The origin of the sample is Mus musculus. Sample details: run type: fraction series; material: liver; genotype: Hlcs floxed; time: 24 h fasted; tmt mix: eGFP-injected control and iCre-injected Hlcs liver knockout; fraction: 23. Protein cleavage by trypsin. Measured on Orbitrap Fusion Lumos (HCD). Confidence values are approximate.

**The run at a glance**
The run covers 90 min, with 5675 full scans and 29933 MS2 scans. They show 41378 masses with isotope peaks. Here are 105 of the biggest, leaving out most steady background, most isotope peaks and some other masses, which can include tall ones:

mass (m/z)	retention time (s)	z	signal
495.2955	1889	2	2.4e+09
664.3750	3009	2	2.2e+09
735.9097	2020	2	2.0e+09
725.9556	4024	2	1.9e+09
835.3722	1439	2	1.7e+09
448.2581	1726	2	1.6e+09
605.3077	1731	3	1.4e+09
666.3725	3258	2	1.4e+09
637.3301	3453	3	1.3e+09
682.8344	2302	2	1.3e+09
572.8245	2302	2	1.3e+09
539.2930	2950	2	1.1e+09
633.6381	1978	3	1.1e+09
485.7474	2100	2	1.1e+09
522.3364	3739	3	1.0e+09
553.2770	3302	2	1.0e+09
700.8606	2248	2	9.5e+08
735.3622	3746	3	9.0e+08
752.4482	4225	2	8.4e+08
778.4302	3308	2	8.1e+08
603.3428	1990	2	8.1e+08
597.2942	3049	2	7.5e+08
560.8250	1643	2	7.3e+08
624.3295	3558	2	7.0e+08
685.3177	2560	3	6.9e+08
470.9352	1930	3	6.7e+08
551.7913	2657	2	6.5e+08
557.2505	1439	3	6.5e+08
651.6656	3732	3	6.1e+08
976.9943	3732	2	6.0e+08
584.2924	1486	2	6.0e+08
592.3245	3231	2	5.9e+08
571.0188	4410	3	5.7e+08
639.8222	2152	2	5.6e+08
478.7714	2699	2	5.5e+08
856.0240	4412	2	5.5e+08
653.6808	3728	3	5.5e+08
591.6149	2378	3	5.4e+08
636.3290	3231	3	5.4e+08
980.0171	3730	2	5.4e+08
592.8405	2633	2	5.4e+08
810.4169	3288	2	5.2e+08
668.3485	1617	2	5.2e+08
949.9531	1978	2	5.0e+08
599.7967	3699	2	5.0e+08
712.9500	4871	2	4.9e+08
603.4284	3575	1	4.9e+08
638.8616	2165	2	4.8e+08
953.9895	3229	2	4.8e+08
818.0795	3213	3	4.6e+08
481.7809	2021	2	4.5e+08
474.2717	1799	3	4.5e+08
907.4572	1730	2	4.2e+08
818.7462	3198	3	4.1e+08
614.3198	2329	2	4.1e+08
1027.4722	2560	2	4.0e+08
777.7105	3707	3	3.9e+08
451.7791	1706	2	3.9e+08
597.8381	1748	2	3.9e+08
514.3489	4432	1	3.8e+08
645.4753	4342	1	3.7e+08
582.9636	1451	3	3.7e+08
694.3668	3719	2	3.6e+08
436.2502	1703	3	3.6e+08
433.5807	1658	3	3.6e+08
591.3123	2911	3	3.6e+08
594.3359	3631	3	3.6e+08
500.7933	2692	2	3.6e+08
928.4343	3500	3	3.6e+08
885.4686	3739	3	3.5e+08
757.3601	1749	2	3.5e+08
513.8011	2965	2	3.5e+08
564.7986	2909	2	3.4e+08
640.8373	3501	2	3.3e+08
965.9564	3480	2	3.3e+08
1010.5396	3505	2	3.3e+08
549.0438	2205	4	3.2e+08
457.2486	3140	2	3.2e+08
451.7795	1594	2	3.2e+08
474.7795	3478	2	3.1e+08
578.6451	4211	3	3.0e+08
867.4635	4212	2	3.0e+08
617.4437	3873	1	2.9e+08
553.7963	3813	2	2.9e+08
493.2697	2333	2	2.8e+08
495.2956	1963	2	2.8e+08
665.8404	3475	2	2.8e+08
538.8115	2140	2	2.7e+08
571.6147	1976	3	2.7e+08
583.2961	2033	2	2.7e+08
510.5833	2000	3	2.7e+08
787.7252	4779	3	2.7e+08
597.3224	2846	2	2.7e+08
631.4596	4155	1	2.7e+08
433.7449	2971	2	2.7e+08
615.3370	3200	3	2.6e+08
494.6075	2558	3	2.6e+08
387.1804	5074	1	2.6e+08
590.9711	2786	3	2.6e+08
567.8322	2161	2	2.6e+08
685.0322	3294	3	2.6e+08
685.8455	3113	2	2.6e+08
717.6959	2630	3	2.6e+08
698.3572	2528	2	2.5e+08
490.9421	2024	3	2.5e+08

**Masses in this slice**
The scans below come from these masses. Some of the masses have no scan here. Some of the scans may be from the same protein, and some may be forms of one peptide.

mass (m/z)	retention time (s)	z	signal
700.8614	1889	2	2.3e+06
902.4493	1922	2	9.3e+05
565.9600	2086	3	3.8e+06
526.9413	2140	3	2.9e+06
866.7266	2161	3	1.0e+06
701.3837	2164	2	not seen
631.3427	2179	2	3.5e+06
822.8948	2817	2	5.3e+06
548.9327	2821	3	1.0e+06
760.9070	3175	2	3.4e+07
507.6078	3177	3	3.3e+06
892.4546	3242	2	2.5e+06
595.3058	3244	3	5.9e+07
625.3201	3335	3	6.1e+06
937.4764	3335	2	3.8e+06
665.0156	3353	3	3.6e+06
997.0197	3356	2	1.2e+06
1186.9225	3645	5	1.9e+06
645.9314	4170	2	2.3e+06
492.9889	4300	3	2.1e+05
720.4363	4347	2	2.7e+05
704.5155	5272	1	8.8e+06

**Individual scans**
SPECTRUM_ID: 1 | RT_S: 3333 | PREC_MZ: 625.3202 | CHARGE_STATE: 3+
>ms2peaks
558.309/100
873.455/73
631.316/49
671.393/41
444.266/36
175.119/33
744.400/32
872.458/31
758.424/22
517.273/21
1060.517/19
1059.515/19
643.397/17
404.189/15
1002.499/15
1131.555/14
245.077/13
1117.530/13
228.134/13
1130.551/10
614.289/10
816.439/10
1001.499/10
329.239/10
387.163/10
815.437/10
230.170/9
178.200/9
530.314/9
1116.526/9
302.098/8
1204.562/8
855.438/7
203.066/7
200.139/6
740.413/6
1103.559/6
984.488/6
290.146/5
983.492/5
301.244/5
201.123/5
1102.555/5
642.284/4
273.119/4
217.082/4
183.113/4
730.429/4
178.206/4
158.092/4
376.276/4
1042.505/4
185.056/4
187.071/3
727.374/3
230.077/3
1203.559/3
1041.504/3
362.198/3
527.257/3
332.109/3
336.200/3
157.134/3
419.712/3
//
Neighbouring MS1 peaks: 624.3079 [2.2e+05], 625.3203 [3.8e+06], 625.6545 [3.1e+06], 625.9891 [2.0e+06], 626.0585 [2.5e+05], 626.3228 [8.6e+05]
Putative IDs: {"[TMT6plex]-VDNLSDEGALNINDR": "confident, 99%"}
From: Protein transport protein Sec24A (Sec24a, Q3U2P1)
Peak identities:
| m/z | ion |
|---|---|
| 158.092 | y_1-NH3 |
| 175.119 | y_1 |
| 183.113 | internal-LS-H2O |
| 185.056 | internal-SD-H2O |
| 187.071 | internal-EG |
| 200.139 | internal-NL-CO |
| 201.123 | internal-LS |
| 203.066 | internal-SD |
| 217.082 | internal-DE-CO |
| 228.134 | internal-NL |
| 230.077 | internal-DN |
| 230.170 | tag ion |
| 245.077 | internal-DE |
| 273.119 | y_2-NH3 |
| 290.146 | y_2 |
| 301.244 | a_1 |
| 302.098 | internal-DEG |
| 329.239 | b_1 |
| 332.109 | internal-SDE |
| 387.163 | y_3-NH3 |
| 404.189 | y_3 |
| 444.266 | b_2 |
| 517.273 | y_4 |
| 530.314 | a_3 |
| 558.309 | b_3 |
| 614.289 | y_5-NH3 |
| 631.316 | y_5 |
| 643.397 | a_4 |
| 671.393 | b_4 |
| 727.374 | y_6-NH3 |
| 730.429 | a_5 |
| 740.413 | b_5-H2O |
| 744.400 | y_6 |
| 758.424 | b_5 |
| 815.437 | y_7 |
| 816.439 | y_7 iso1 |
| 855.438 | b_6-H2O |
| 872.458 | y_8 |
| 873.455 | b_6 |
| 983.492 | y_9-H2O |
| 984.488 | b_7-H2O |
| 1001.499 | y_9 |
| 1002.499 | b_7 |
| 1041.504 | b_8-H2O |
| 1042.505 | b_8-H2O iso1 |
| 1059.515 | b_8 |
| 1060.517 | b_8 iso1 |
| 1102.555 | a_9 |
| 1103.559 | a_9 iso1 |
| 1116.526 | y_10 |
| 1130.551 | b_9 |
| 1131.555 | b_9 iso1 |
| 1203.559 | y_11 |

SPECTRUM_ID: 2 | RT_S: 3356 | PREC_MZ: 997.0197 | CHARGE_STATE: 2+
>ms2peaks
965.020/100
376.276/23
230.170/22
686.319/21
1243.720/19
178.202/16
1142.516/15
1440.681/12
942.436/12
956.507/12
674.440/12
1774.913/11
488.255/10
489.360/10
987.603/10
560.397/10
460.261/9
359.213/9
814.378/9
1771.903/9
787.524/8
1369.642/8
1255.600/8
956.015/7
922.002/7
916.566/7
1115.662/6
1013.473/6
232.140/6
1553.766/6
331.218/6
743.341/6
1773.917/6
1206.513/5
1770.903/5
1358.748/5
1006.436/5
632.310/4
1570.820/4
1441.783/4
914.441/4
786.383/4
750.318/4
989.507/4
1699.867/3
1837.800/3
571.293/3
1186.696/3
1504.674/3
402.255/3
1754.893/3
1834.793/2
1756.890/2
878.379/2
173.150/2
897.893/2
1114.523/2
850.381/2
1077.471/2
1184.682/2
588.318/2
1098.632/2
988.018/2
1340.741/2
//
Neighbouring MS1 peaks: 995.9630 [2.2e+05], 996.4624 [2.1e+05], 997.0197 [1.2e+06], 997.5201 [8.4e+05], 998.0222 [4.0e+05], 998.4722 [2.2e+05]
Putative IDs: {"[TMT6plex]-EEM[Oxidation]DGAQAELNALK[TMT6plex]": "confident, 99%"}
From: Tumor susceptibility gene 101 protein (Tsg101, Q61187)
Peak identities:
| m/z | ion |
|---|---|
| 230.170 | tag ion |
| 331.218 | a_1 |
| 359.213 | b_1 |
| 376.276 | y_1 |
| 460.261 | a_2 |
| 488.255 | b_2 |
| 489.360 | y_2 |
| 560.397 | y_3 |
| 571.293 | b_3-CH4SO |
| 674.440 | y_4 |
| 686.319 | b_4-CH4SO |
| 743.341 | b_5-CH4SO |
| 750.318 | b_4 |
| 787.524 | y_5 |
| 814.378 | b_6-CH4SO |
| 850.381 | a_6 |
| 878.379 | b_6 |
| 916.566 | y_6 |
| 942.436 | b_7-CH4SO |
| 965.020 | parent-CH4SO++ |
| 987.603 | y_7 |
| 988.018 | parent-H2O++ |
| 1006.436 | b_7 |
| 1013.473 | b_8-CH4SO |
| 1077.471 | b_8 |
| 1098.632 | y_8-NH3 |
| 1115.662 | y_8 |
| 1142.516 | b_9-CH4SO |
| 1186.696 | y_9 |
| 1206.513 | b_9 |
| 1243.720 | y_10 |
| 1255.600 | b_10-CH4SO |
| 1340.741 | y_11-H2O |
| 1358.748 | y_11 |
| 1369.642 | b_11-CH4SO |
| 1440.681 | b_12-CH4SO |
| 1441.783 | y_12-CH4SO |
| 1504.674 | b_12 |
| 1553.766 | b_13-CH4SO |
| 1570.820 | y_13-CH4SO |

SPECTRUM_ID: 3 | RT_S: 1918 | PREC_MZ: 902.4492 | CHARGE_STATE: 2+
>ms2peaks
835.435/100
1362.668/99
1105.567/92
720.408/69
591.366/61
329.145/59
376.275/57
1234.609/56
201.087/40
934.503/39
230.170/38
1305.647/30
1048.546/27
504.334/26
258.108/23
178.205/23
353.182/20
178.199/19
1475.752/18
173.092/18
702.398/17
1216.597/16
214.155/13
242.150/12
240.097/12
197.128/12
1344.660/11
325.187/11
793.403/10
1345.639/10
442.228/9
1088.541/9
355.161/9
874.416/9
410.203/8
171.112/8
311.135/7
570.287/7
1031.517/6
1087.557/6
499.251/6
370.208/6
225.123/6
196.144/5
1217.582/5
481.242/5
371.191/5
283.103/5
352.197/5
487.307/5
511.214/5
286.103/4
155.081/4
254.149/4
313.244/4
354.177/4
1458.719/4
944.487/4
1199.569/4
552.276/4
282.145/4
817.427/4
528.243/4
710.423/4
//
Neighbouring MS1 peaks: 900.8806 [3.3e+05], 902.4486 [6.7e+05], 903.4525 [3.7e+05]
Putative IDs: {"AEQLGAEGNVDESQK[TMT6plex]": "confident, 99%"}
From: Putative RNA-binding protein Luc7-like 1 (Luc7l, Q9CYI4)
Peak identities:
| m/z | ion |
|---|---|
| 171.112 | internal-LG |
| 173.092 | a_2 |
| 201.087 | b_2 |
| 214.155 | internal-QL-CO |
| 230.170 | tag ion |
| 240.097 | internal-EQ-H2O |
| 242.150 | internal-QL |
| 258.108 | internal-EQ |
| 311.135 | b_3-H2O |
| 329.145 | b_3 |
| 353.182 | internal-EQL-H2O |
| 370.208 | internal-QLGA |
| 371.191 | internal-EQL |
| 376.275 | y_1 |
| 442.228 | b_4 |
| 481.242 | b_5-H2O |
| 487.307 | y_2-NH3 |
| 499.251 | b_5 |
| 504.334 | y_2 |
| 552.276 | b_6-H2O |
| 570.287 | b_6 |
| 591.366 | y_3 |
| 702.398 | y_4-H2O |
| 720.408 | y_4 |
| 793.403 | y_13-H2O++ |
| 817.427 | y_5-H2O |
| 835.435 | y_5 |
| 934.503 | y_6 |
| 1031.517 | y_7-NH3 |
| 1048.546 | y_7 |
| 1087.557 | y_8-H2O |
| 1088.541 | y_8-NH3 |
| 1105.567 | y_8 |
| 1216.597 | y_9-H2O |
| 1217.582 | y_9-NH3 |
| 1234.609 | y_9 |
| 1305.647 | y_10 |
| 1344.660 | y_11-H2O |
| 1345.639 | y_11-NH3 |
| 1362.668 | y_11 |
| 1458.719 | y_12-NH3 |
| 1475.752 | y_12 |

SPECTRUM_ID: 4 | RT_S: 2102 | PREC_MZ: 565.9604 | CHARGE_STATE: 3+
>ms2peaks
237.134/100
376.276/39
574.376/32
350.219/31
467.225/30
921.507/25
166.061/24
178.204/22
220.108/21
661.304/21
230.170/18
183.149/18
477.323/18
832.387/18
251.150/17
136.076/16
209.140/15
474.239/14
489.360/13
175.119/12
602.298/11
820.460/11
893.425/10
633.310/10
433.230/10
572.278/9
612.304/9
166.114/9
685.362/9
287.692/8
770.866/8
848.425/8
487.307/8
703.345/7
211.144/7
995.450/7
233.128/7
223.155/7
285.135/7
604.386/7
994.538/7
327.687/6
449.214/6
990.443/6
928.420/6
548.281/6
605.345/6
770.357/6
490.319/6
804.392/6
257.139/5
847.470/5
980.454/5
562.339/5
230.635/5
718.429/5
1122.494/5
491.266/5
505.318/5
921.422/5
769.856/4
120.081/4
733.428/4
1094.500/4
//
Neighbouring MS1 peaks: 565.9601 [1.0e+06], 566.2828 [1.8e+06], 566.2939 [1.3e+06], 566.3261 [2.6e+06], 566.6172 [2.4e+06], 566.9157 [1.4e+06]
Putative IDs: {"GGNRFEPYSNPTK[TMT6plex]": "leaning, 80%"}
From: Heterogeneous nuclear ribonucleoprotein M (Hnrnpm, Q9D0E1), if the peptide is right
Peak identities:
| m/z | ion |
|---|---|
| 120.081 | Imm-F |
| 136.076 | Imm-Y |
| 230.170 | tag ion |
| 287.692 | y_3++ |
| 376.276 | y_1 |
| 477.323 | y_2 |
| 574.376 | y_3 |
| 633.310 | a_6 |
| 661.304 | b_6 |
| 893.425 | a_8 |
| 921.422 | b_8 |
| 990.443 | b_9-H2O |
| 1094.500 | a_10 |
| 1122.494 | b_10 |

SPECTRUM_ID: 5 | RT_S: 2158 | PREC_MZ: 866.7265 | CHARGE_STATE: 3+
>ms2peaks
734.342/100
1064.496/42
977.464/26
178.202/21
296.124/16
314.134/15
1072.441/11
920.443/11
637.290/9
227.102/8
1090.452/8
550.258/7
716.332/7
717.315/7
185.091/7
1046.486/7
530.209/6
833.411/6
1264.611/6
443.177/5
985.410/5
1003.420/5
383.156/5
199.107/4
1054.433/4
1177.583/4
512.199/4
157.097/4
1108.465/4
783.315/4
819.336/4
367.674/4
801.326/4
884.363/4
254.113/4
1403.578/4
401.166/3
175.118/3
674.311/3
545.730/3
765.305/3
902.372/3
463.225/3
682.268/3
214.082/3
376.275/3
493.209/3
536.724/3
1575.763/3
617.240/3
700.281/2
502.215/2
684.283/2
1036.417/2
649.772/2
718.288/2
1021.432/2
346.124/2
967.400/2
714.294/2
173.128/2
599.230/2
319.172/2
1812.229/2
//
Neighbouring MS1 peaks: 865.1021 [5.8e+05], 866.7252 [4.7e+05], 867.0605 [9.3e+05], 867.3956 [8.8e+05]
Putative IDs: {"SPSEESTTTTSPESISGSVPSSGSSGR": "confident, 99%"}
From: UV excision repair protein RAD23 homolog A (Rad23a, P54726)
Peak identities:
| m/z | ion |
|---|---|
| 157.097 | a_2 |
| 175.118 | y_1 |
| 185.091 | b_2 |
| 199.107 | internal-PE-CO |
| 227.102 | internal-PE |
| 254.113 | b_3-H2O |
| 296.124 | internal-PSE-H2O |
| 314.134 | internal-PSE |
| 319.172 | y_3 |
| 346.124 | internal-SEE |
| 367.674 | y_8++ |
| 383.156 | b_4-H2O |
| 401.166 | b_4 |
| 443.177 | internal-PSEE |
| 463.225 | y_5 |
| 502.215 | a_5 |
| 512.199 | b_5-H2O |
| 530.209 | b_5 |
| 550.258 | y_6 |
| 599.230 | b_6-H2O |
| 617.240 | b_6 |
| 637.290 | y_7 |
| 700.281 | b_7-H2O |
| 716.332 | y_8-H2O |
| 717.315 | y_8-NH3 |
| 718.288 | b_7 |
| 734.342 | y_8 |
| 801.326 | b_8-H2O |
| 819.336 | b_8 |
| 833.411 | y_9 |
| 902.372 | b_9-H2O |
| 920.443 | y_10 |
| 977.464 | y_11 |
| 1003.420 | b_10-H2O |
| 1021.432 | b_10 |
| 1046.486 | y_12-H2O |
| 1064.496 | y_12 |
| 1090.452 | b_11-H2O |
| 1108.465 | b_11 |
| 1177.583 | y_13 |
| 1264.611 | y_14 |
| 1403.578 | b_14-H2O |

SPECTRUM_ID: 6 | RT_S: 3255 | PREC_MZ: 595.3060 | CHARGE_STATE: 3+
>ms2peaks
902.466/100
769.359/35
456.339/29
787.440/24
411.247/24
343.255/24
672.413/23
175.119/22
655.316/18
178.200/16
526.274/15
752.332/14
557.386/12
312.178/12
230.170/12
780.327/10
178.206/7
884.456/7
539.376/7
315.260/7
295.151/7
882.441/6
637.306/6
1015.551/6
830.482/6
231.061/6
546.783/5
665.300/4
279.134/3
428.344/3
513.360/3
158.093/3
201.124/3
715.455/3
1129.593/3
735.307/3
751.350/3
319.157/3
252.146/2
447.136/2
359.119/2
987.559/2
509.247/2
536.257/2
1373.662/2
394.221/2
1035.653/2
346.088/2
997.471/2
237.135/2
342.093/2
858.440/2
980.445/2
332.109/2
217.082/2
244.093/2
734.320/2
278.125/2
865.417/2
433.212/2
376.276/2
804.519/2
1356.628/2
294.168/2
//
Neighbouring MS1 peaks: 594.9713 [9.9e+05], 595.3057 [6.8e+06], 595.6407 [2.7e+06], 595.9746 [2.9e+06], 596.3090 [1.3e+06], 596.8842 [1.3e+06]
Putative IDs: {"[TMT6plex]-LLTDDDLNEDVHR": "confident, 99%"}
From: Cytochrome P450 7B1 (Cyp7b1, Q60991)
Peak identities:
| m/z | ion |
|---|---|
| 158.093 | y_1-NH3 |
| 175.119 | y_1 |
| 217.082 | internal-TD |
| 230.170 | tag ion |
| 231.061 | internal-DD |
| 237.135 | internal-VH |
| 244.093 | internal-NE |
| 294.168 | y_2-H2O |
| 295.151 | y_2-NH3 |
| 312.178 | y_2 |
| 315.260 | a_1 |
| 319.157 | y_5-H2O++ |
| 332.109 | internal-TDD |
| 343.255 | b_1 |
| 346.088 | internal-DDD |
| 359.119 | internal-NED |
| 394.221 | y_3-NH3 |
| 411.247 | y_3 |
| 428.344 | a_2 |
| 433.212 | y_7-NH3++ |
| 447.136 | internal-TDDD |
| 456.339 | b_2 |
| 509.247 | y_4-NH3 |
| 526.274 | y_4 |
| 539.376 | b_3-H2O |
| 557.386 | b_3 |
| 637.306 | y_5-H2O |
| 655.316 | y_5 |
| 672.413 | b_4 |
| 751.350 | y_6-H2O |
| 752.332 | y_6-NH3 |
| 769.359 | y_6 |
| 787.440 | b_5 |
| 865.417 | y_7-NH3 |
| 882.441 | y_7 |
| 884.456 | b_6-H2O |
| 902.466 | b_6 |
| 980.445 | y_8-NH3 |
| 987.559 | a_7 |
| 997.471 | y_8 |
| 1015.551 | b_7 |
| 1129.593 | b_8 |
| 1356.628 | b_10-NH3 |
| 1373.662 | b_10 |

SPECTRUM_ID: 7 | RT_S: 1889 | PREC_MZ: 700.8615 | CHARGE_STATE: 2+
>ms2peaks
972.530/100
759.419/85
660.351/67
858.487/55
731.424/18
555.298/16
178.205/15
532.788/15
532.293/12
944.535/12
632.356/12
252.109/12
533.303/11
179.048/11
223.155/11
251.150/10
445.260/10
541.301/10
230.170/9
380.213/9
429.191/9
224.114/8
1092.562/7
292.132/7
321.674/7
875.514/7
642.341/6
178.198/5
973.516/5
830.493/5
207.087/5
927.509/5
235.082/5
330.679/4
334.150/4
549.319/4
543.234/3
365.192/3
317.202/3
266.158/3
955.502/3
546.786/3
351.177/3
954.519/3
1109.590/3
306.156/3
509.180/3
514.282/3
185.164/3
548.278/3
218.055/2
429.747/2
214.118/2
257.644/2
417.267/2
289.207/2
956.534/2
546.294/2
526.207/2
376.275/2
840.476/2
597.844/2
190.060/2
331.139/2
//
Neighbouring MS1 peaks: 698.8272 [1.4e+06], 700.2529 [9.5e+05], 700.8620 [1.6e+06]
Putative IDs: {"[TMT6plex]-SQSQVVNHIC[Carbamidomethyl]": "confident, 99%"}
From: Afamin (Afm, O89020)
Peak identities:
| m/z | ion |
|---|---|
| 179.048 | y_1 |
| 214.118 | internal-VN |
| 223.155 | internal-HI-CO |
| 224.114 | internal-NH-CO |
| 230.170 | tag ion |
| 251.150 | internal-HI |
| 252.109 | internal-NH |
| 289.207 | a_1 |
| 292.132 | y_2 |
| 317.202 | b_1 |
| 351.177 | internal-VNH |
| 365.192 | internal-NHI |
| 417.267 | a_2 |
| 429.191 | y_3 |
| 445.260 | b_2 |
| 514.282 | b_3-H2O |
| 526.207 | y_4-NH3 |
| 532.293 | b_3 |
| 543.234 | y_4 |
| 546.294 | b_8-H2O++ |
| 546.786 | b_8-NH3++ |
| 555.298 | b_8++ |
| 632.356 | a_4 |
| 642.341 | b_4-H2O |
| 660.351 | b_4 |
| 731.424 | a_5 |
| 759.419 | b_5 |
| 830.493 | a_6 |
| 840.476 | b_6-H2O |
| 858.487 | b_6 |
| 944.535 | a_7 |
| 954.519 | b_7-H2O |
| 955.502 | b_7-NH3 |
| 972.530 | b_7 |
| 1092.562 | b_8-NH3 |
| 1109.590 | b_8 |

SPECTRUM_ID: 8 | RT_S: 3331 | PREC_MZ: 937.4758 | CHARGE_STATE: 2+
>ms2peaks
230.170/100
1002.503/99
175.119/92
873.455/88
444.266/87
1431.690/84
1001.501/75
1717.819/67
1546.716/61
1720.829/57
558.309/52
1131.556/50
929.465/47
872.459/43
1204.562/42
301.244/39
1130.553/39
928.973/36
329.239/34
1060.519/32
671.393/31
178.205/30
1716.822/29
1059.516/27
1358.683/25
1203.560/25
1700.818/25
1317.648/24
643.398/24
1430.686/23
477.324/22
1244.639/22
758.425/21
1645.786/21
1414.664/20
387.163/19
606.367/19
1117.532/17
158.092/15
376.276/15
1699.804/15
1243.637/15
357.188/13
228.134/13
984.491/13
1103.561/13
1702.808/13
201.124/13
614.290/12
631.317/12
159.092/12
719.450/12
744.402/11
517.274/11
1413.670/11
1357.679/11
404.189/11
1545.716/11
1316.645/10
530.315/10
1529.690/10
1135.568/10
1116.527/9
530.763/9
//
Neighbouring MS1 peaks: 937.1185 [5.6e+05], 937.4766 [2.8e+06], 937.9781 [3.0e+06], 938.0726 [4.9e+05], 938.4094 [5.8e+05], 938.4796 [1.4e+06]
Same neutral mass as scan 1, in a different charge state and at about the same time. Shared peaks include scan 1's y_3, y_4, y_5, y_6, y_8, y_9, y_10 and y_11.
Putative IDs: {"[TMT6plex]-VDNLSDEGALNINDR": "confident, 99%"}
From: Protein transport protein Sec24A (Sec24a, Q3U2P1)
Peak identities:
| m/z | ion |
|---|---|
| 158.092 | y_1-NH3 |
| 175.119 | y_1 |
| 201.124 | internal-LS |
| 228.134 | internal-NL |
| 230.170 | tag ion |
| 301.244 | a_1 |
| 329.239 | b_1 |
| 387.163 | y_3-NH3 |
| 404.189 | y_3 |
| 444.266 | b_2 |
| 517.274 | y_4 |
| 530.315 | a_3 |
| 558.309 | b_3 |
| 614.290 | y_5-NH3 |
| 631.317 | y_5 |
| 643.398 | a_4 |
| 671.393 | b_4 |
| 744.402 | y_6 |
| 758.425 | b_5 |
| 872.459 | y_8 |
| 873.455 | b_6 |
| 984.491 | b_7-H2O |
| 1001.501 | y_9 |
| 1002.503 | b_7 |
| 1059.516 | b_8 |
| 1060.519 | b_8 iso1 |
| 1116.527 | y_10 |
| 1130.553 | b_9 |
| 1131.556 | b_9 iso1 |
| 1203.560 | y_11 |
| 1243.637 | b_10 |
| 1244.639 | b_10 iso1 |
| 1316.645 | y_12 |
| 1357.679 | b_11 |
| 1413.670 | y_13-NH3 |
| 1430.686 | y_13 |
| 1545.716 | y_14 |

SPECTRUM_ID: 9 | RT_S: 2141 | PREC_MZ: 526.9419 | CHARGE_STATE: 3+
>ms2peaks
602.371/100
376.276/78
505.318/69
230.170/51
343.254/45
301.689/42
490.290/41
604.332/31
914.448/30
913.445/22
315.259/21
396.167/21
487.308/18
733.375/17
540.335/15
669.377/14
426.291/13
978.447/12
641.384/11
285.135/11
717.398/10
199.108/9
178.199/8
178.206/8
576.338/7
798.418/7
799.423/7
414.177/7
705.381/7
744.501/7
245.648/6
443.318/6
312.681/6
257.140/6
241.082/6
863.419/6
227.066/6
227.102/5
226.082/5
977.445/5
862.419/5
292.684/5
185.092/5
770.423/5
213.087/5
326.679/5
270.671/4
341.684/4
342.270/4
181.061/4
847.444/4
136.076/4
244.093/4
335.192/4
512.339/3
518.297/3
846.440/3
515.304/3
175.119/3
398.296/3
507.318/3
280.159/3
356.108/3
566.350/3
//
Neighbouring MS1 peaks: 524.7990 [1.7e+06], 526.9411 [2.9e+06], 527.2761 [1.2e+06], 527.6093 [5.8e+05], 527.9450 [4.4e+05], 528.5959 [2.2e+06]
Putative IDs: {"[TMT6plex]-IM[Oxidation]NEEDPEK[TMT6plex]": "confident, 99%"}
From: PAT complex subunit CCDC47 (Ccdc47, Q9D024)
Peak identities:
| m/z | ion |
|---|---|
| 185.092 | internal-DP-CO |
| 199.108 | internal-PE-CO |
| 213.087 | internal-DP |
| 226.082 | internal-NE-H2O |
| 227.102 | internal-PE |
| 230.170 | tag ion |
| 244.093 | internal-NE |
| 292.684 | y_3-H2O++ |
| 301.689 | y_3++ |
| 315.259 | a_1 |
| 343.254 | b_1 |
| 376.276 | y_1 |
| 426.291 | b_2-CH4SO |
| 487.308 | y_2-H2O |
| 490.290 | b_2 |
| 505.318 | y_2 |
| 540.335 | b_3-CH4SO |
| 576.338 | a_3 |
| 602.371 | y_3 |
| 604.332 | b_3 |
| 669.377 | b_4-CH4SO |
| 705.381 | a_4 |
| 717.398 | y_4 |
| 733.375 | b_4 |
| 798.418 | b_5-CH4SO |
| 799.423 | b_5-CH4SO iso1 |
| 846.440 | y_5 |
| 847.444 | y_5 iso1 |
| 862.419 | b_5 |
| 863.419 | b_5 iso1 |
| 913.445 | b_6-CH4SO |
| 977.445 | b_6 |

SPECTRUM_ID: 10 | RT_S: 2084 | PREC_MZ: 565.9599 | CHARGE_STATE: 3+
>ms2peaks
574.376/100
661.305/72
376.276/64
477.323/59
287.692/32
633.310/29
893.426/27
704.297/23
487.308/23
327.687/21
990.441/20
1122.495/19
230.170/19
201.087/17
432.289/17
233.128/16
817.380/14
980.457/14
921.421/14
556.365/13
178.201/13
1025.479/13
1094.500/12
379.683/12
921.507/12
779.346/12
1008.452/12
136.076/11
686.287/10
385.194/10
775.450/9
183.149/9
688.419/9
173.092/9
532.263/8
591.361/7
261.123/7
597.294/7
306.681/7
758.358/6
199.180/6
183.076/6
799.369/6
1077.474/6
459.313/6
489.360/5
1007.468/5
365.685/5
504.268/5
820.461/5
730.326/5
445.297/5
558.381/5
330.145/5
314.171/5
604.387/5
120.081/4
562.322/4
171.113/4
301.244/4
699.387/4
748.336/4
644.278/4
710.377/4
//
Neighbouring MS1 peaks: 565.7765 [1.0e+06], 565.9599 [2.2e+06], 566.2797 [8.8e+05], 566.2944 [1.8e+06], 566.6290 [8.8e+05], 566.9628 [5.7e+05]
Putative IDs: {"GGNRFEPYSNPTK[TMT6plex]": "confident, 99%"}
From: Heterogeneous nuclear ribonucleoprotein M (Hnrnpm, Q9D0E1)
Peak identities:
| m/z | ion |
|---|---|
| 120.081 | Imm-F |
| 136.076 | Imm-Y |
| 230.170 | tag ion |
| 233.128 | internal-PY-CO |
| 261.123 | internal-PY |
| 287.692 | y_3++ |
| 376.276 | y_1 |
| 379.683 | b_7++ |
| 385.194 | b_4 |
| 459.313 | y_2-H2O |
| 477.323 | y_2 |
| 504.268 | a_5 |
| 532.263 | b_5 |
| 556.365 | y_3-H2O |
| 574.376 | y_3 |
| 633.310 | a_6 |
| 644.278 | b_6-NH3 |
| 661.305 | b_6 |
| 688.419 | y_4 |
| 758.358 | b_7 |
| 775.450 | y_5 |
| 893.426 | a_8 |
| 921.421 | b_8 |
| 980.457 | a_9 |
| 990.441 | b_9-H2O |
| 1008.452 | b_9 |
| 1094.500 | a_10 |
| 1122.495 | b_10 |

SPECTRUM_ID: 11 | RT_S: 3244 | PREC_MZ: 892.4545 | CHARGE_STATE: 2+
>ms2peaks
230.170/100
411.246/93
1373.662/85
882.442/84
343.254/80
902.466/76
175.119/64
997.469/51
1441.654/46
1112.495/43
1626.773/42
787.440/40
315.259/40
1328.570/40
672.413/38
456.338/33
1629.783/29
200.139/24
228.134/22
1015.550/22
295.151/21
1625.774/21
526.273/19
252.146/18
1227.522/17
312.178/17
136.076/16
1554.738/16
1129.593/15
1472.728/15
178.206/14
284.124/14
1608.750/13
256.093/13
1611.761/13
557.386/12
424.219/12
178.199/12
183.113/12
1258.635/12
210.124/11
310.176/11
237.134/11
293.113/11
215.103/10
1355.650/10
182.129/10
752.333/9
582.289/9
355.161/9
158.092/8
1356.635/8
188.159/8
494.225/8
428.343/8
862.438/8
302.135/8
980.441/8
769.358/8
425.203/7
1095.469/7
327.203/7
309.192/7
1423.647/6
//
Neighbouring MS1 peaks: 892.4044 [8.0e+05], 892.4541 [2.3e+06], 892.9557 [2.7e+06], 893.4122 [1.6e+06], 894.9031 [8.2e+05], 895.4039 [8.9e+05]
Same neutral mass as scan 6, at another charge and at about the same time. Recurring here: that scan's b_10, y_1, y_2, y_3, y_4, y_6, y_7 and y_8.
Putative IDs: {"[TMT6plex]-LLTDDDLNEDVHR": "confident, 99%"}
From: Cytochrome P450 7B1 (Cyp7b1, Q60991)
Peak identities:
| m/z | ion |
|---|---|
| 158.092 | y_1-NH3 |
| 175.119 | y_1 |
| 200.139 | internal-LN-CO |
| 215.103 | internal-DV |
| 228.134 | internal-LN |
| 230.170 | tag ion |
| 237.134 | internal-VH |
| 295.151 | y_2-NH3 |
| 312.178 | y_2 |
| 315.259 | a_1 |
| 343.254 | b_1 |
| 411.246 | y_3 |
| 428.343 | a_2 |
| 456.338 | b_2 |
| 526.273 | y_4 |
| 557.386 | b_3 |
| 672.413 | b_4 |
| 752.333 | y_6-NH3 |
| 769.358 | y_6 |
| 787.440 | b_5 |
| 882.442 | y_7 |
| 902.466 | b_6 |
| 980.441 | y_8-NH3 |
| 997.469 | y_8 |
| 1015.550 | b_7 |
| 1095.469 | y_9-NH3 |
| 1112.495 | y_9 |
| 1129.593 | b_8 |
| 1227.522 | y_10 |
| 1258.635 | b_9 |
| 1328.570 | y_11 |
| 1355.650 | b_10-H2O |
| 1356.635 | b_10-NH3 |
| 1373.662 | b_10 |
| 1423.647 | y_12-H2O |
| 1441.654 | y_12 |
| 1472.728 | b_11 |

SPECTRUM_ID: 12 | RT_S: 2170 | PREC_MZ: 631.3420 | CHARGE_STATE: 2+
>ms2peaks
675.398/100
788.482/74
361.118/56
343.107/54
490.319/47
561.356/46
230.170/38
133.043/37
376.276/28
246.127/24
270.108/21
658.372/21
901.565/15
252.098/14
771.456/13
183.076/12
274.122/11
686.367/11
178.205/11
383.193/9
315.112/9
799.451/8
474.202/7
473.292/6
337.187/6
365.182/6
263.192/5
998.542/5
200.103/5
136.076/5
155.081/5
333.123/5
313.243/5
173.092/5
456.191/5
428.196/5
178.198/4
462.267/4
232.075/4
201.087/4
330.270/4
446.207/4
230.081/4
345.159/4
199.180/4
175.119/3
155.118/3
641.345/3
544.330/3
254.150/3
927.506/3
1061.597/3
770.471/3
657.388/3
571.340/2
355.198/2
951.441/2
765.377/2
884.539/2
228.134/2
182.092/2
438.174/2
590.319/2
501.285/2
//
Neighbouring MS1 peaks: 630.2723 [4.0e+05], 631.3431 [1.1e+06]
Putative IDs: {"EAC[Carbamidomethyl]IINANK[TMT6plex]": "confident, 99%"}
From: Afamin (Afm, O89020)
Peak identities:
| m/z | ion |
|---|---|
| 133.043 | Imm-C(cam) |
| 173.092 | a_2 |
| 183.076 | b_2-H2O |
| 201.087 | b_2 |
| 228.134 | internal-IN |
| 230.170 | tag ion |
| 232.075 | internal-AC[Carbamidomethyl] |
| 246.127 | internal-C[Carbamidomethyl]I-CO |
| 274.122 | internal-C[Carbamidomethyl]I |
| 333.123 | a_3 |
| 343.107 | b_3-H2O |
| 345.159 | internal-AC[Carbamidomethyl]I |
| 361.118 | b_3 |
| 376.276 | y_1 |
| 446.207 | a_4 |
| 456.191 | b_4-H2O |
| 473.292 | y_2-NH3 |
| 474.202 | b_4 |
| 490.319 | y_2 |
| 544.330 | y_3-NH3 |
| 561.356 | y_3 |
| 657.388 | y_4-H2O |
| 658.372 | y_4-NH3 |
| 675.398 | y_4 |
| 771.456 | y_5-NH3 |
| 788.482 | y_5 |
| 884.539 | y_6-NH3 |
| 901.565 | y_6 |
| 1061.597 | y_7 |

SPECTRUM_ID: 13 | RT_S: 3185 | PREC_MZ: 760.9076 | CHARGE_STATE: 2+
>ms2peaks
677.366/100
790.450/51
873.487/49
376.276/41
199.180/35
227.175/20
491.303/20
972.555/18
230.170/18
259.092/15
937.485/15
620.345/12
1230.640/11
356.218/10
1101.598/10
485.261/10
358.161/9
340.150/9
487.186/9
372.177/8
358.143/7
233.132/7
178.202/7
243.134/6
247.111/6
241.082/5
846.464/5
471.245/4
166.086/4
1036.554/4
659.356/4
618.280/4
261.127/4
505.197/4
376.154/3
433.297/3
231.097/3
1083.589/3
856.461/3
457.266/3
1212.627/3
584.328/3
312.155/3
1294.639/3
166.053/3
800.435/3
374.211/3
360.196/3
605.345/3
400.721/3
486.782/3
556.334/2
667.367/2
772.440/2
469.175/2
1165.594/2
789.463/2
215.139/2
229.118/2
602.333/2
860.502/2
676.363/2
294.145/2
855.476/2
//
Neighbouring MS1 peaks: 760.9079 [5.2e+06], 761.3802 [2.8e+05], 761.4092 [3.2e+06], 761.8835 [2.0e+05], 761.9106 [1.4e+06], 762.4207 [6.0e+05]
Putative IDs: {"LIEEVM[Oxidation]IGEDK[TMT6plex]": "confident, 99%"}
From: T-complex protein 1 subunit beta (Cct2, P80314)
Peak identities:
| m/z | ion |
|---|---|
| 199.180 | a_2 |
| 215.139 | internal-IE-CO |
| 227.175 | b_2 |
| 229.118 | internal-EV |
| 230.170 | tag ion |
| 231.097 | internal-EE-CO |
| 233.132 | internal-M[Oxidation]I-CO |
| 241.082 | internal-EE-H2O |
| 243.134 | internal-IE |
| 247.111 | internal-VM[Oxidation] |
| 259.092 | internal-EE |
| 261.127 | internal-M[Oxidation]I |
| 340.150 | internal-EEV-H2O |
| 356.218 | b_3 |
| 358.143 | internal-EVM[Oxidation]-H2O |
| 358.161 | internal-EEV |
| 360.196 | internal-VM[Oxidation]I |
| 372.177 | internal-IEE |
| 376.154 | internal-EVM[Oxidation] |
| 376.276 | y_1 |
| 457.266 | a_4 |
| 471.245 | internal-IEEV |
| 485.261 | b_4 |
| 491.303 | y_2 |
| 505.197 | internal-EEVM[Oxidation] |
| 556.334 | a_5 |
| 584.328 | b_5 |
| 602.333 | y_3-H2O |
| 620.345 | y_3 |
| 659.356 | y_4-H2O |
| 667.367 | b_6-CH4SO |
| 677.366 | y_4 |
| 772.440 | y_5-H2O |
| 790.450 | y_5 |
| 873.487 | y_6-CH4SO |
| 937.485 | y_6 |
| 972.555 | y_7-CH4SO |
| 1036.554 | y_7 |
| 1101.598 | y_8-CH4SO |
| 1165.594 | y_8 |
| 1230.640 | y_9-CH4SO |
| 1294.639 | y_9 |

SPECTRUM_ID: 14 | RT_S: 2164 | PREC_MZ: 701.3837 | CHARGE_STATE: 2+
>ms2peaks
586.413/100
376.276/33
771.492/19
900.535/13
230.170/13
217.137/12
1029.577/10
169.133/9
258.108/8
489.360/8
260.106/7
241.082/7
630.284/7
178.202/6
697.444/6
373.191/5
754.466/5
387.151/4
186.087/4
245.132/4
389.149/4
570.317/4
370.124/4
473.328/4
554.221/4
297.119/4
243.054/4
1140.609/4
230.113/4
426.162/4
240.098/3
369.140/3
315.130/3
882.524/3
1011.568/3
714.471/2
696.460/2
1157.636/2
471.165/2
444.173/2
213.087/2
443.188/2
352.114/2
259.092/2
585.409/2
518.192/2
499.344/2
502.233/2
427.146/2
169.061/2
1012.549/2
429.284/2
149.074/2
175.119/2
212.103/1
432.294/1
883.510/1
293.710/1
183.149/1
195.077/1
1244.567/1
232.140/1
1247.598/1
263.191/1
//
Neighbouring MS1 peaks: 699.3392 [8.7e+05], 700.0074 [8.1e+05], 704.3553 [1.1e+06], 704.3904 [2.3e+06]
Putative IDs: {"IMQEEGQPLK[TMT6plex]": "confident, 99%"}
From: PAT complex subunit CCDC47 (Ccdc47, Q9D024)
Peak identities:
| m/z | ion |
|---|---|
| 186.087 | internal-GQ |
| 217.137 | a_2 |
| 230.113 | internal-QE-CO |
| 230.170 | tag ion |
| 240.098 | internal-QE-H2O |
| 241.082 | internal-EE-H2O |
| 245.132 | b_2 |
| 258.108 | internal-QE |
| 259.092 | internal-EE |
| 260.106 | internal-MQ |
| 297.119 | internal-EGQ-H2O |
| 315.130 | internal-EGQ |
| 369.140 | internal-QEE-H2O |
| 373.191 | b_3 |
| 376.276 | y_1 |
| 387.151 | internal-QEE |
| 389.149 | internal-MQE |
| 444.173 | internal-QEEG |
| 489.360 | y_2 |
| 502.233 | b_4 |
| 518.192 | internal-MQEE |
| 570.317 | y_8-H2O++ |
| 586.413 | y_3 |
| 696.460 | y_4-H2O |
| 697.444 | y_4-NH3 |
| 714.471 | y_4 |
| 754.466 | y_5-NH3 |
| 771.492 | y_5 |
| 882.524 | y_6-H2O |
| 883.510 | y_6-NH3 |
| 900.535 | y_6 |
| 1011.568 | y_7-H2O |
| 1012.549 | y_7-NH3 |
| 1029.577 | y_7 |
| 1140.609 | y_8-NH3 |
| 1157.636 | y_8 |

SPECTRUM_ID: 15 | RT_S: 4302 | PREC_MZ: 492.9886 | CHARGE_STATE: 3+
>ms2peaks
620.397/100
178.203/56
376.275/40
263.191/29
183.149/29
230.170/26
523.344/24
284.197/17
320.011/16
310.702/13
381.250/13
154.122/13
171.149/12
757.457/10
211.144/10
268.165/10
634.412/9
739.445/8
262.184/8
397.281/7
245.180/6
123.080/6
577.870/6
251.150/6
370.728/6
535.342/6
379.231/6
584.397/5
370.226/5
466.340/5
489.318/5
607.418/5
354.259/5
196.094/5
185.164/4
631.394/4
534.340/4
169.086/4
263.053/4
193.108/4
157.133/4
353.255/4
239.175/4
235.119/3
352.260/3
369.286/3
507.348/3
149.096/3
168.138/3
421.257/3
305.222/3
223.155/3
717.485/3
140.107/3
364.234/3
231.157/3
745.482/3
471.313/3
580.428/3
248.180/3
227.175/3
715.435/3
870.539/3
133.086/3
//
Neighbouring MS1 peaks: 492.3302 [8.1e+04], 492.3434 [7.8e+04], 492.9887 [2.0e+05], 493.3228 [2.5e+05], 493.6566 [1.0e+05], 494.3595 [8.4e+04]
Putative IDs: {"LPLGLLLHPFK[TMT6plex]": "confident, 99%"}
From: Protein transport protein Sec24A (Sec24a, Q3U2P1)
Peak identities:
| m/z | ion |
|---|---|
| 183.149 | a_2 |
| 211.144 | b_2 |
| 223.155 | internal-LH-CO |
| 227.175 | internal-LL |
| 230.170 | tag ion |
| 235.119 | internal-HP |
| 251.150 | internal-LH |
| 268.165 | internal-PLG |
| 284.197 | internal-LGL |
| 310.702 | y_3++ |
| 353.255 | a_4 |
| 364.234 | internal-LLH |
| 376.275 | y_1 |
| 379.231 | y_4++ |
| 381.250 | b_4 |
| 397.281 | internal-LGLL |
| 523.344 | y_2 |
| 607.418 | b_6 |
| 620.397 | y_3 |
| 739.445 | y_4-H2O |
| 757.457 | y_4 |
| 870.539 | y_5 |

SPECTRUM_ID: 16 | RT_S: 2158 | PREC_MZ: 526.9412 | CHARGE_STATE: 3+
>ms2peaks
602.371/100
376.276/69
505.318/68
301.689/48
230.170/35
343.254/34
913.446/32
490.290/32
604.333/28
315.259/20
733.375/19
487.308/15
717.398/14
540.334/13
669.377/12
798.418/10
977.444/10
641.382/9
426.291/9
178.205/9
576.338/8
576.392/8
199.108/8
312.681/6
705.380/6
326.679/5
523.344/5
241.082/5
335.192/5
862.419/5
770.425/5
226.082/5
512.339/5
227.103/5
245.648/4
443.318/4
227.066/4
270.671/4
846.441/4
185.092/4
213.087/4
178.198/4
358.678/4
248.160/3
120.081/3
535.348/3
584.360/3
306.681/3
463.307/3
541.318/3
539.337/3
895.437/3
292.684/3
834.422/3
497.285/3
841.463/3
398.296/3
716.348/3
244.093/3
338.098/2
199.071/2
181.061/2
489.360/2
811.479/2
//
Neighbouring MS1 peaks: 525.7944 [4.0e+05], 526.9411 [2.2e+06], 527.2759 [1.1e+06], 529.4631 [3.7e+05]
Same precursor as scan 9 and at about the same time. The peaks in common include that scan's b_5, b_6, y_1, y_2, y_3, y_3++, y_4 and y_5.
Putative IDs: {"[TMT6plex]-IM[Oxidation]NEEDPEK[TMT6plex]": "confident, 99%"}
From: PAT complex subunit CCDC47 (Ccdc47, Q9D024)
Peak identities:
| m/z | ion |
|---|---|
| 185.092 | internal-DP-CO |
| 199.108 | internal-PE-CO |
| 213.087 | internal-DP |
| 226.082 | internal-NE-H2O |
| 227.103 | internal-PE |
| 230.170 | tag ion |
| 244.093 | internal-NE |
| 292.684 | y_3-H2O++ |
| 301.689 | y_3++ |
| 315.259 | a_1 |
| 343.254 | b_1 |
| 376.276 | y_1 |
| 426.291 | b_2-CH4SO |
| 487.308 | y_2-H2O |
| 490.290 | b_2 |
| 505.318 | y_2 |
| 540.334 | b_3-CH4SO |
| 576.338 | a_3 |
| 584.360 | y_3-H2O |
| 602.371 | y_3 |
| 604.333 | b_3 |
| 669.377 | b_4-CH4SO |
| 705.380 | a_4 |
| 716.348 | b_4-NH3 |
| 717.398 | y_4 |
| 733.375 | b_4 |
| 798.418 | b_5-CH4SO |
| 834.422 | a_5 |
| 846.441 | y_5 |
| 862.419 | b_5 |
| 913.446 | b_6-CH4SO |
| 977.444 | b_6 |

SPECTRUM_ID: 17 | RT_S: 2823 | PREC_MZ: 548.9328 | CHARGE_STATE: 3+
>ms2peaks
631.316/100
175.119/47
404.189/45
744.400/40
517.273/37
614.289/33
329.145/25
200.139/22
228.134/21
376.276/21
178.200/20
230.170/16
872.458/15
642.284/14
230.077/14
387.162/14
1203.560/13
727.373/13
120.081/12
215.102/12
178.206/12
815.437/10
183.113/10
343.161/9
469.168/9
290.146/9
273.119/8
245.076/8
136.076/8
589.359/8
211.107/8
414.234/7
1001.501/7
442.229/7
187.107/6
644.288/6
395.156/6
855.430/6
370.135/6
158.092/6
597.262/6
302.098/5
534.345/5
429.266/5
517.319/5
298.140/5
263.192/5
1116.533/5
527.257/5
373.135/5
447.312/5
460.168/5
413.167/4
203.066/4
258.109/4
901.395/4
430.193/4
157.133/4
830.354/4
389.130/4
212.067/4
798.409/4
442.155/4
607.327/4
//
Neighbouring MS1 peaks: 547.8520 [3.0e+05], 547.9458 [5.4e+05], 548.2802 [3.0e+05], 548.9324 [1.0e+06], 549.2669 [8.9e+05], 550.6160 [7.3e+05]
Compared with scan 8, the neutral mass is about 229.16 Da lighter. Shared peaks include that scan's y_3, y_4, y_5, y_6, y_8, y_9, y_10 and y_11. Moved by the same mass: scan 8's b_2 to 215.102, b_3 to 329.145, b_4 to 442.229, b_6 to 644.288, b_8 to 830.354.
Putative IDs: {"VDNLSDEGALNINDR": "confident, 99%"}
From: Protein transport protein Sec24A (Sec24a, Q3U2P1)
Peak identities:
| m/z | ion |
|---|---|
| 158.092 | y_1-NH3 |
| 175.119 | y_1 |
| 187.107 | a_2 |
| 200.139 | internal-NL-CO |
| 203.066 | internal-SD |
| 215.102 | b_2 |
| 228.134 | internal-NL |
| 230.077 | internal-DN |
| 245.076 | internal-DE |
| 258.109 | internal-EGA |
| 273.119 | y_2-NH3 |
| 290.146 | y_2 |
| 302.098 | internal-DEG |
| 329.145 | b_3 |
| 343.161 | internal-DNL |
| 373.135 | internal-DEGA |
| 387.162 | y_3-NH3 |
| 389.130 | internal-SDEG |
| 404.189 | y_3 |
| 414.234 | a_4 |
| 430.193 | internal-DNLS |
| 442.229 | b_4 |
| 517.273 | y_4 |
| 614.289 | y_5-NH3 |
| 631.316 | y_5 |
| 644.288 | b_6 |
| 727.373 | y_6-NH3 |
| 744.400 | y_6 |
| 798.409 | y_7-NH3 |
| 815.437 | y_7 |
| 830.354 | b_8 |
| 855.430 | y_8-NH3 |
| 872.458 | y_8 |
| 901.395 | b_9 |
| 1001.501 | y_9 |
| 1116.533 | y_10 |
| 1203.560 | y_11 |

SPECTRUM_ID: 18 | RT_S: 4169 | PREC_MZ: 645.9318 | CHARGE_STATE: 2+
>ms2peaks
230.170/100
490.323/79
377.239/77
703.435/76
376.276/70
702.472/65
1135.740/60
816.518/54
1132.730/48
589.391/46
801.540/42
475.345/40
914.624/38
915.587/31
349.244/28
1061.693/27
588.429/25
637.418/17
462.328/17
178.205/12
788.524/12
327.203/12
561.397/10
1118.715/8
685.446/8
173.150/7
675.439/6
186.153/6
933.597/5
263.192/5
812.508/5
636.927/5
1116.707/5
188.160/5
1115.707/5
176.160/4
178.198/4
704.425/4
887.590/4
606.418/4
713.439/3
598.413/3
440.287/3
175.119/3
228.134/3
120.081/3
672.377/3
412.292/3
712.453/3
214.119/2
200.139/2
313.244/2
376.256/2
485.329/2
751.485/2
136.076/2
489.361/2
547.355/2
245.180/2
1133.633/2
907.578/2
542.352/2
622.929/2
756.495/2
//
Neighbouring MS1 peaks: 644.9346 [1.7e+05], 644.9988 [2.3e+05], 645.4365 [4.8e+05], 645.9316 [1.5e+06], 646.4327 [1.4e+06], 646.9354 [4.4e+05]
Putative IDs: {"[TMT6plex]-FLVNLVK[TMT6plex]": "confident, 99%"}
From: Afamin (Afm, O89020)
Peak identities:
| m/z | ion |
|---|---|
| 120.081 | Imm-F |
| 200.139 | internal-NL-CO |
| 214.119 | internal-VN |
| 228.134 | internal-NL |
| 230.170 | tag ion |
| 327.203 | internal-LVN |
| 349.244 | a_1 |
| 376.276 | y_1 |
| 377.239 | b_1 |
| 440.287 | internal-LVNL |
| 462.328 | a_2 |
| 475.345 | y_2 |
| 490.323 | b_2 |
| 561.397 | a_3 |
| 588.429 | y_3 |
| 589.391 | b_3 |
| 636.927 | parent-H2O++ |
| 637.418 | parent-NH3++ |
| 675.439 | a_4 |
| 685.446 | y_4-NH3 |
| 702.472 | y_4 |
| 703.435 | b_4 |
| 788.524 | a_5 |
| 801.540 | y_5 |
| 816.518 | b_5 |
| 887.590 | a_6 |
| 914.624 | y_6 |
| 915.587 | b_6 |

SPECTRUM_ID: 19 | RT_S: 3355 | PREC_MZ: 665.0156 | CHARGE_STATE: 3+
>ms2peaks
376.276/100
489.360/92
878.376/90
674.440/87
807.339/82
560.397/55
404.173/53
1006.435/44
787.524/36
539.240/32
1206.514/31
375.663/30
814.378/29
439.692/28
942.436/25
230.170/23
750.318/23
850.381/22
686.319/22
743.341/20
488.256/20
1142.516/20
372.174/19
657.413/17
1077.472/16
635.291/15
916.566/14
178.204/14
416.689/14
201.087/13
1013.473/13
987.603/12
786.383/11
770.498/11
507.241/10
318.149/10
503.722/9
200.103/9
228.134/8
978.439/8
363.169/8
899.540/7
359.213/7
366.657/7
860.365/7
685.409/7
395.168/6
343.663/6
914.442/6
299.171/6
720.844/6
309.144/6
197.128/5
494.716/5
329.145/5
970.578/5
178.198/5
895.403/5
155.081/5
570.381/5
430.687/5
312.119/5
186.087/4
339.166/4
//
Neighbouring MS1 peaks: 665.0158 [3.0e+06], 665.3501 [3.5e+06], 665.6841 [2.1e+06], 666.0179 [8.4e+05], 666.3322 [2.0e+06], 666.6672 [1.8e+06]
Same neutral mass as scan 2, in a different charge state and at about the same time. Shared peaks include that scan's b_9, y_1, y_2, y_3, y_4, y_5, y_6 and y_7.
Putative IDs: {"[TMT6plex]-EEM[Oxidation]DGAQAELNALK[TMT6plex]": "confident, 99%"}
From: Tumor susceptibility gene 101 protein (Tsg101, Q61187)
Peak identities:
| m/z | ion |
|---|---|
| 186.087 | internal-NA |
| 200.103 | internal-AQ |
| 201.087 | internal-AE |
| 228.134 | internal-LN |
| 230.170 | tag ion |
| 299.171 | internal-LNA |
| 329.145 | internal-QAE |
| 359.213 | b_1 |
| 376.276 | y_1 |
| 488.256 | b_2 |
| 489.360 | y_2 |
| 560.397 | y_3 |
| 635.291 | b_3 |
| 657.413 | y_4-NH3 |
| 674.440 | y_4 |
| 686.319 | b_4-CH4SO |
| 743.341 | b_5-CH4SO |
| 750.318 | b_4 |
| 770.498 | y_5-NH3 |
| 787.524 | y_5 |
| 807.339 | b_5 |
| 814.378 | b_6-CH4SO |
| 850.381 | a_6 |
| 860.365 | b_6-H2O |
| 878.376 | b_6 |
| 899.540 | y_6-NH3 |
| 916.566 | y_6 |
| 942.436 | b_7-CH4SO |
| 970.578 | y_7-NH3 |
| 978.439 | a_7 |
| 987.603 | y_7 |
| 1006.435 | b_7 |
| 1013.473 | b_8-CH4SO |
| 1077.472 | b_8 |
| 1142.516 | b_9-CH4SO |
| 1206.514 | b_9 |

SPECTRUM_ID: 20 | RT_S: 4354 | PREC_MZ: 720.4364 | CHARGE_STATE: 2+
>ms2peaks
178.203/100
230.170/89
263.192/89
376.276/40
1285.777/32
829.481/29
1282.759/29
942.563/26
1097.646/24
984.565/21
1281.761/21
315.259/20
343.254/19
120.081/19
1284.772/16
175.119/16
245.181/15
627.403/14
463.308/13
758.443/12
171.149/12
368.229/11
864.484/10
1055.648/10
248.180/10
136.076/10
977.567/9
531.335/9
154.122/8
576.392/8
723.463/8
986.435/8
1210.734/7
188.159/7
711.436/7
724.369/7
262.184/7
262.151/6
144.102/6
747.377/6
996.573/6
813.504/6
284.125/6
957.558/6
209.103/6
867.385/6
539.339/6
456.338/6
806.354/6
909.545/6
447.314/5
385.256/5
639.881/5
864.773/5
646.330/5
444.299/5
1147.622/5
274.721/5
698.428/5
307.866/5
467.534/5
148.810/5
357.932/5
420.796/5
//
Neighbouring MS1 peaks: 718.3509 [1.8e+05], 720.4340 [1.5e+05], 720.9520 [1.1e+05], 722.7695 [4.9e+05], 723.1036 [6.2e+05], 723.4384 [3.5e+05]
Putative IDs: {"[TMT6plex]-ITSWFLSK[TMT6plex]": "confident, 99%"}
From: Phosphatidylinositol 3,4,5-trisphosphate 5-phosphatase 1 (Inpp5d, Q9ES52)
Peak identities:
| m/z | ion |
|---|---|
| 120.081 | Imm-F |
| 230.170 | tag ion |
| 315.259 | a_1 |
| 343.254 | b_1 |
| 376.276 | y_1 |
| 444.299 | b_2 |
| 463.308 | y_2 |
| 531.335 | b_3 |
| 576.392 | y_3 |
| 711.436 | parent-H2O++ |
| 723.463 | y_4 |
| 864.484 | b_5 |
| 909.545 | y_5 |
| 977.567 | b_6 |
| 996.573 | y_6 |

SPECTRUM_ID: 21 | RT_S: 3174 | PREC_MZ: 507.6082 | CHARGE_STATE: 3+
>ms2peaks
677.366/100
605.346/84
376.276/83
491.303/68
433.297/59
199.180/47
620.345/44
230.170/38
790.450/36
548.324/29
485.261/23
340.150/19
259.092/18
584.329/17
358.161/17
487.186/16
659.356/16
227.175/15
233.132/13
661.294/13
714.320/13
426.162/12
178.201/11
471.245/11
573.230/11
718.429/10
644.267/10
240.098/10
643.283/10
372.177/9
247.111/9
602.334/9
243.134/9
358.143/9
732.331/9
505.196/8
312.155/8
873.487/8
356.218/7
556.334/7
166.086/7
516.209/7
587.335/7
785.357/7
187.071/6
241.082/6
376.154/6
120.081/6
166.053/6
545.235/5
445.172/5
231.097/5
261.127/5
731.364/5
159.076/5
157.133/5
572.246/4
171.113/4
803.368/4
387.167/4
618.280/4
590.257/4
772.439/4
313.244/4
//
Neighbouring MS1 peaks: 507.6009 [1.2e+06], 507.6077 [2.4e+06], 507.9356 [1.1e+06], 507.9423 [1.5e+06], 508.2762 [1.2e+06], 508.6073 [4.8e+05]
The same neutral mass as scan 13, in a different charge state and at about the same time. Recurring here: scan 13's b_3, b_4, b_5, y_1, y_2, y_3, y_4 and y_5.
Putative IDs: {"LIEEVM[Oxidation]IGEDK[TMT6plex]": "confident, 99%"}
From: T-complex protein 1 subunit beta (Cct2, P80314)
Peak identities:
| m/z | ion |
|---|---|
| 159.076 | internal-GE-CO |
| 171.113 | internal-IG |
| 187.071 | internal-GE |
| 199.180 | a_2 |
| 227.175 | b_2 |
| 230.170 | tag ion |
| 231.097 | internal-EE-CO |
| 233.132 | internal-M[Oxidation]I-CO |
| 241.082 | internal-EE-H2O |
| 243.134 | internal-IE |
| 247.111 | internal-VM[Oxidation] |
| 259.092 | internal-EE |
| 261.127 | internal-M[Oxidation]I |
| 340.150 | internal-EEV-H2O |
| 356.218 | b_3 |
| 358.143 | internal-EVM[Oxidation]-H2O |
| 358.161 | internal-EEV |
| 372.177 | internal-IEE |
| 376.154 | internal-EVM[Oxidation] |
| 376.276 | y_1 |
| 471.245 | internal-IEEV |
| 485.261 | b_4 |
| 491.303 | y_2 |
| 505.196 | internal-EEVM[Oxidation] |
| 556.334 | a_5 |
| 584.329 | b_5 |
| 602.334 | y_3-H2O |
| 620.345 | y_3 |
| 659.356 | y_4-H2O |
| 677.366 | y_4 |
| 731.364 | b_6 |
| 772.439 | y_5-H2O |
| 790.450 | y_5 |
| 873.487 | y_6-CH4SO |

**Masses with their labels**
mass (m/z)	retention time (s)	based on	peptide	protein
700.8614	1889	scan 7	[TMT6plex]-SQSQVVNHIC[Carbamidomethyl]	Afm
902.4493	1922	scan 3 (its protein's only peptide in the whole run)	AEQLGAEGNVDESQK[TMT6plex]	Luc7l (rests on one peptide)
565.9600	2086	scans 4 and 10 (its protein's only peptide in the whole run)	GGNRFEPYSNPTK[TMT6plex]	Hnrnpm (rests on one peptide)
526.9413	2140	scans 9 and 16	[TMT6plex]-IM[Oxidation]NEEDPEK[TMT6plex]	Ccdc47
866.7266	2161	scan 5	SPSEESTTTTSPESISGSVPSSGSSGR	Rad23a
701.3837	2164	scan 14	IMQEEGQPLK[TMT6plex]	Ccdc47
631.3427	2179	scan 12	EAC[Carbamidomethyl]IINANK[TMT6plex]	Afm
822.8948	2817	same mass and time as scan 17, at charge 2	VDNLSDEGALNINDR	Sec24a
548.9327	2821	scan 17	VDNLSDEGALNINDR	Sec24a
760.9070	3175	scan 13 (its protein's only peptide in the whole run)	LIEEVM[Oxidation]IGEDK[TMT6plex]	Cct2 (rests on one peptide)
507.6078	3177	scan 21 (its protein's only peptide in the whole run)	LIEEVM[Oxidation]IGEDK[TMT6plex]	Cct2 (rests on one peptide)
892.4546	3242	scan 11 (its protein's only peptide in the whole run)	[TMT6plex]-LLTDDDLNEDVHR	Cyp7b1 (rests on one peptide)
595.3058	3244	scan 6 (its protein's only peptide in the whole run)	[TMT6plex]-LLTDDDLNEDVHR	Cyp7b1 (rests on one peptide)
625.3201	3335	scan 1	[TMT6plex]-VDNLSDEGALNINDR	Sec24a
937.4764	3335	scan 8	[TMT6plex]-VDNLSDEGALNINDR	Sec24a
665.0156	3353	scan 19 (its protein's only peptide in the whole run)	[TMT6plex]-EEM[Oxidation]DGAQAELNALK[TMT6plex]	Tsg101 (rests on one peptide)
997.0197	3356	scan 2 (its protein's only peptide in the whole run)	[TMT6plex]-EEM[Oxidation]DGAQAELNALK[TMT6plex]	Tsg101 (rests on one peptide)
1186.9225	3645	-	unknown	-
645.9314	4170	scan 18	[TMT6plex]-FLVNLVK[TMT6plex]	Afm
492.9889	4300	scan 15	LPLGLLLHPFK[TMT6plex]	Sec24a
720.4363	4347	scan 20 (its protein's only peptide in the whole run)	[TMT6plex]-ITSWFLSK[TMT6plex]	Inpp5d (rests on one peptide)
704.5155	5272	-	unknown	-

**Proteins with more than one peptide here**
- Scans 1, 8, 15 and 17: 2 peptides of Protein transport protein Sec24A (Sec24a, Q3U2P1). These scans cover residues 402-412 and 946-960 of its 1090 residues.
- Scans 7, 12 and 18: 3 peptides of Afamin (Afm, O89020). These scans cover residues 280-289, 311-319 and 550-556 of its 608 residues.
- Scans 9, 14 and 16: 2 peptides of PAT complex subunit CCDC47 (Ccdc47, Q9D024). These scans cover residues 342-351 and 444-452 of its 483 residues.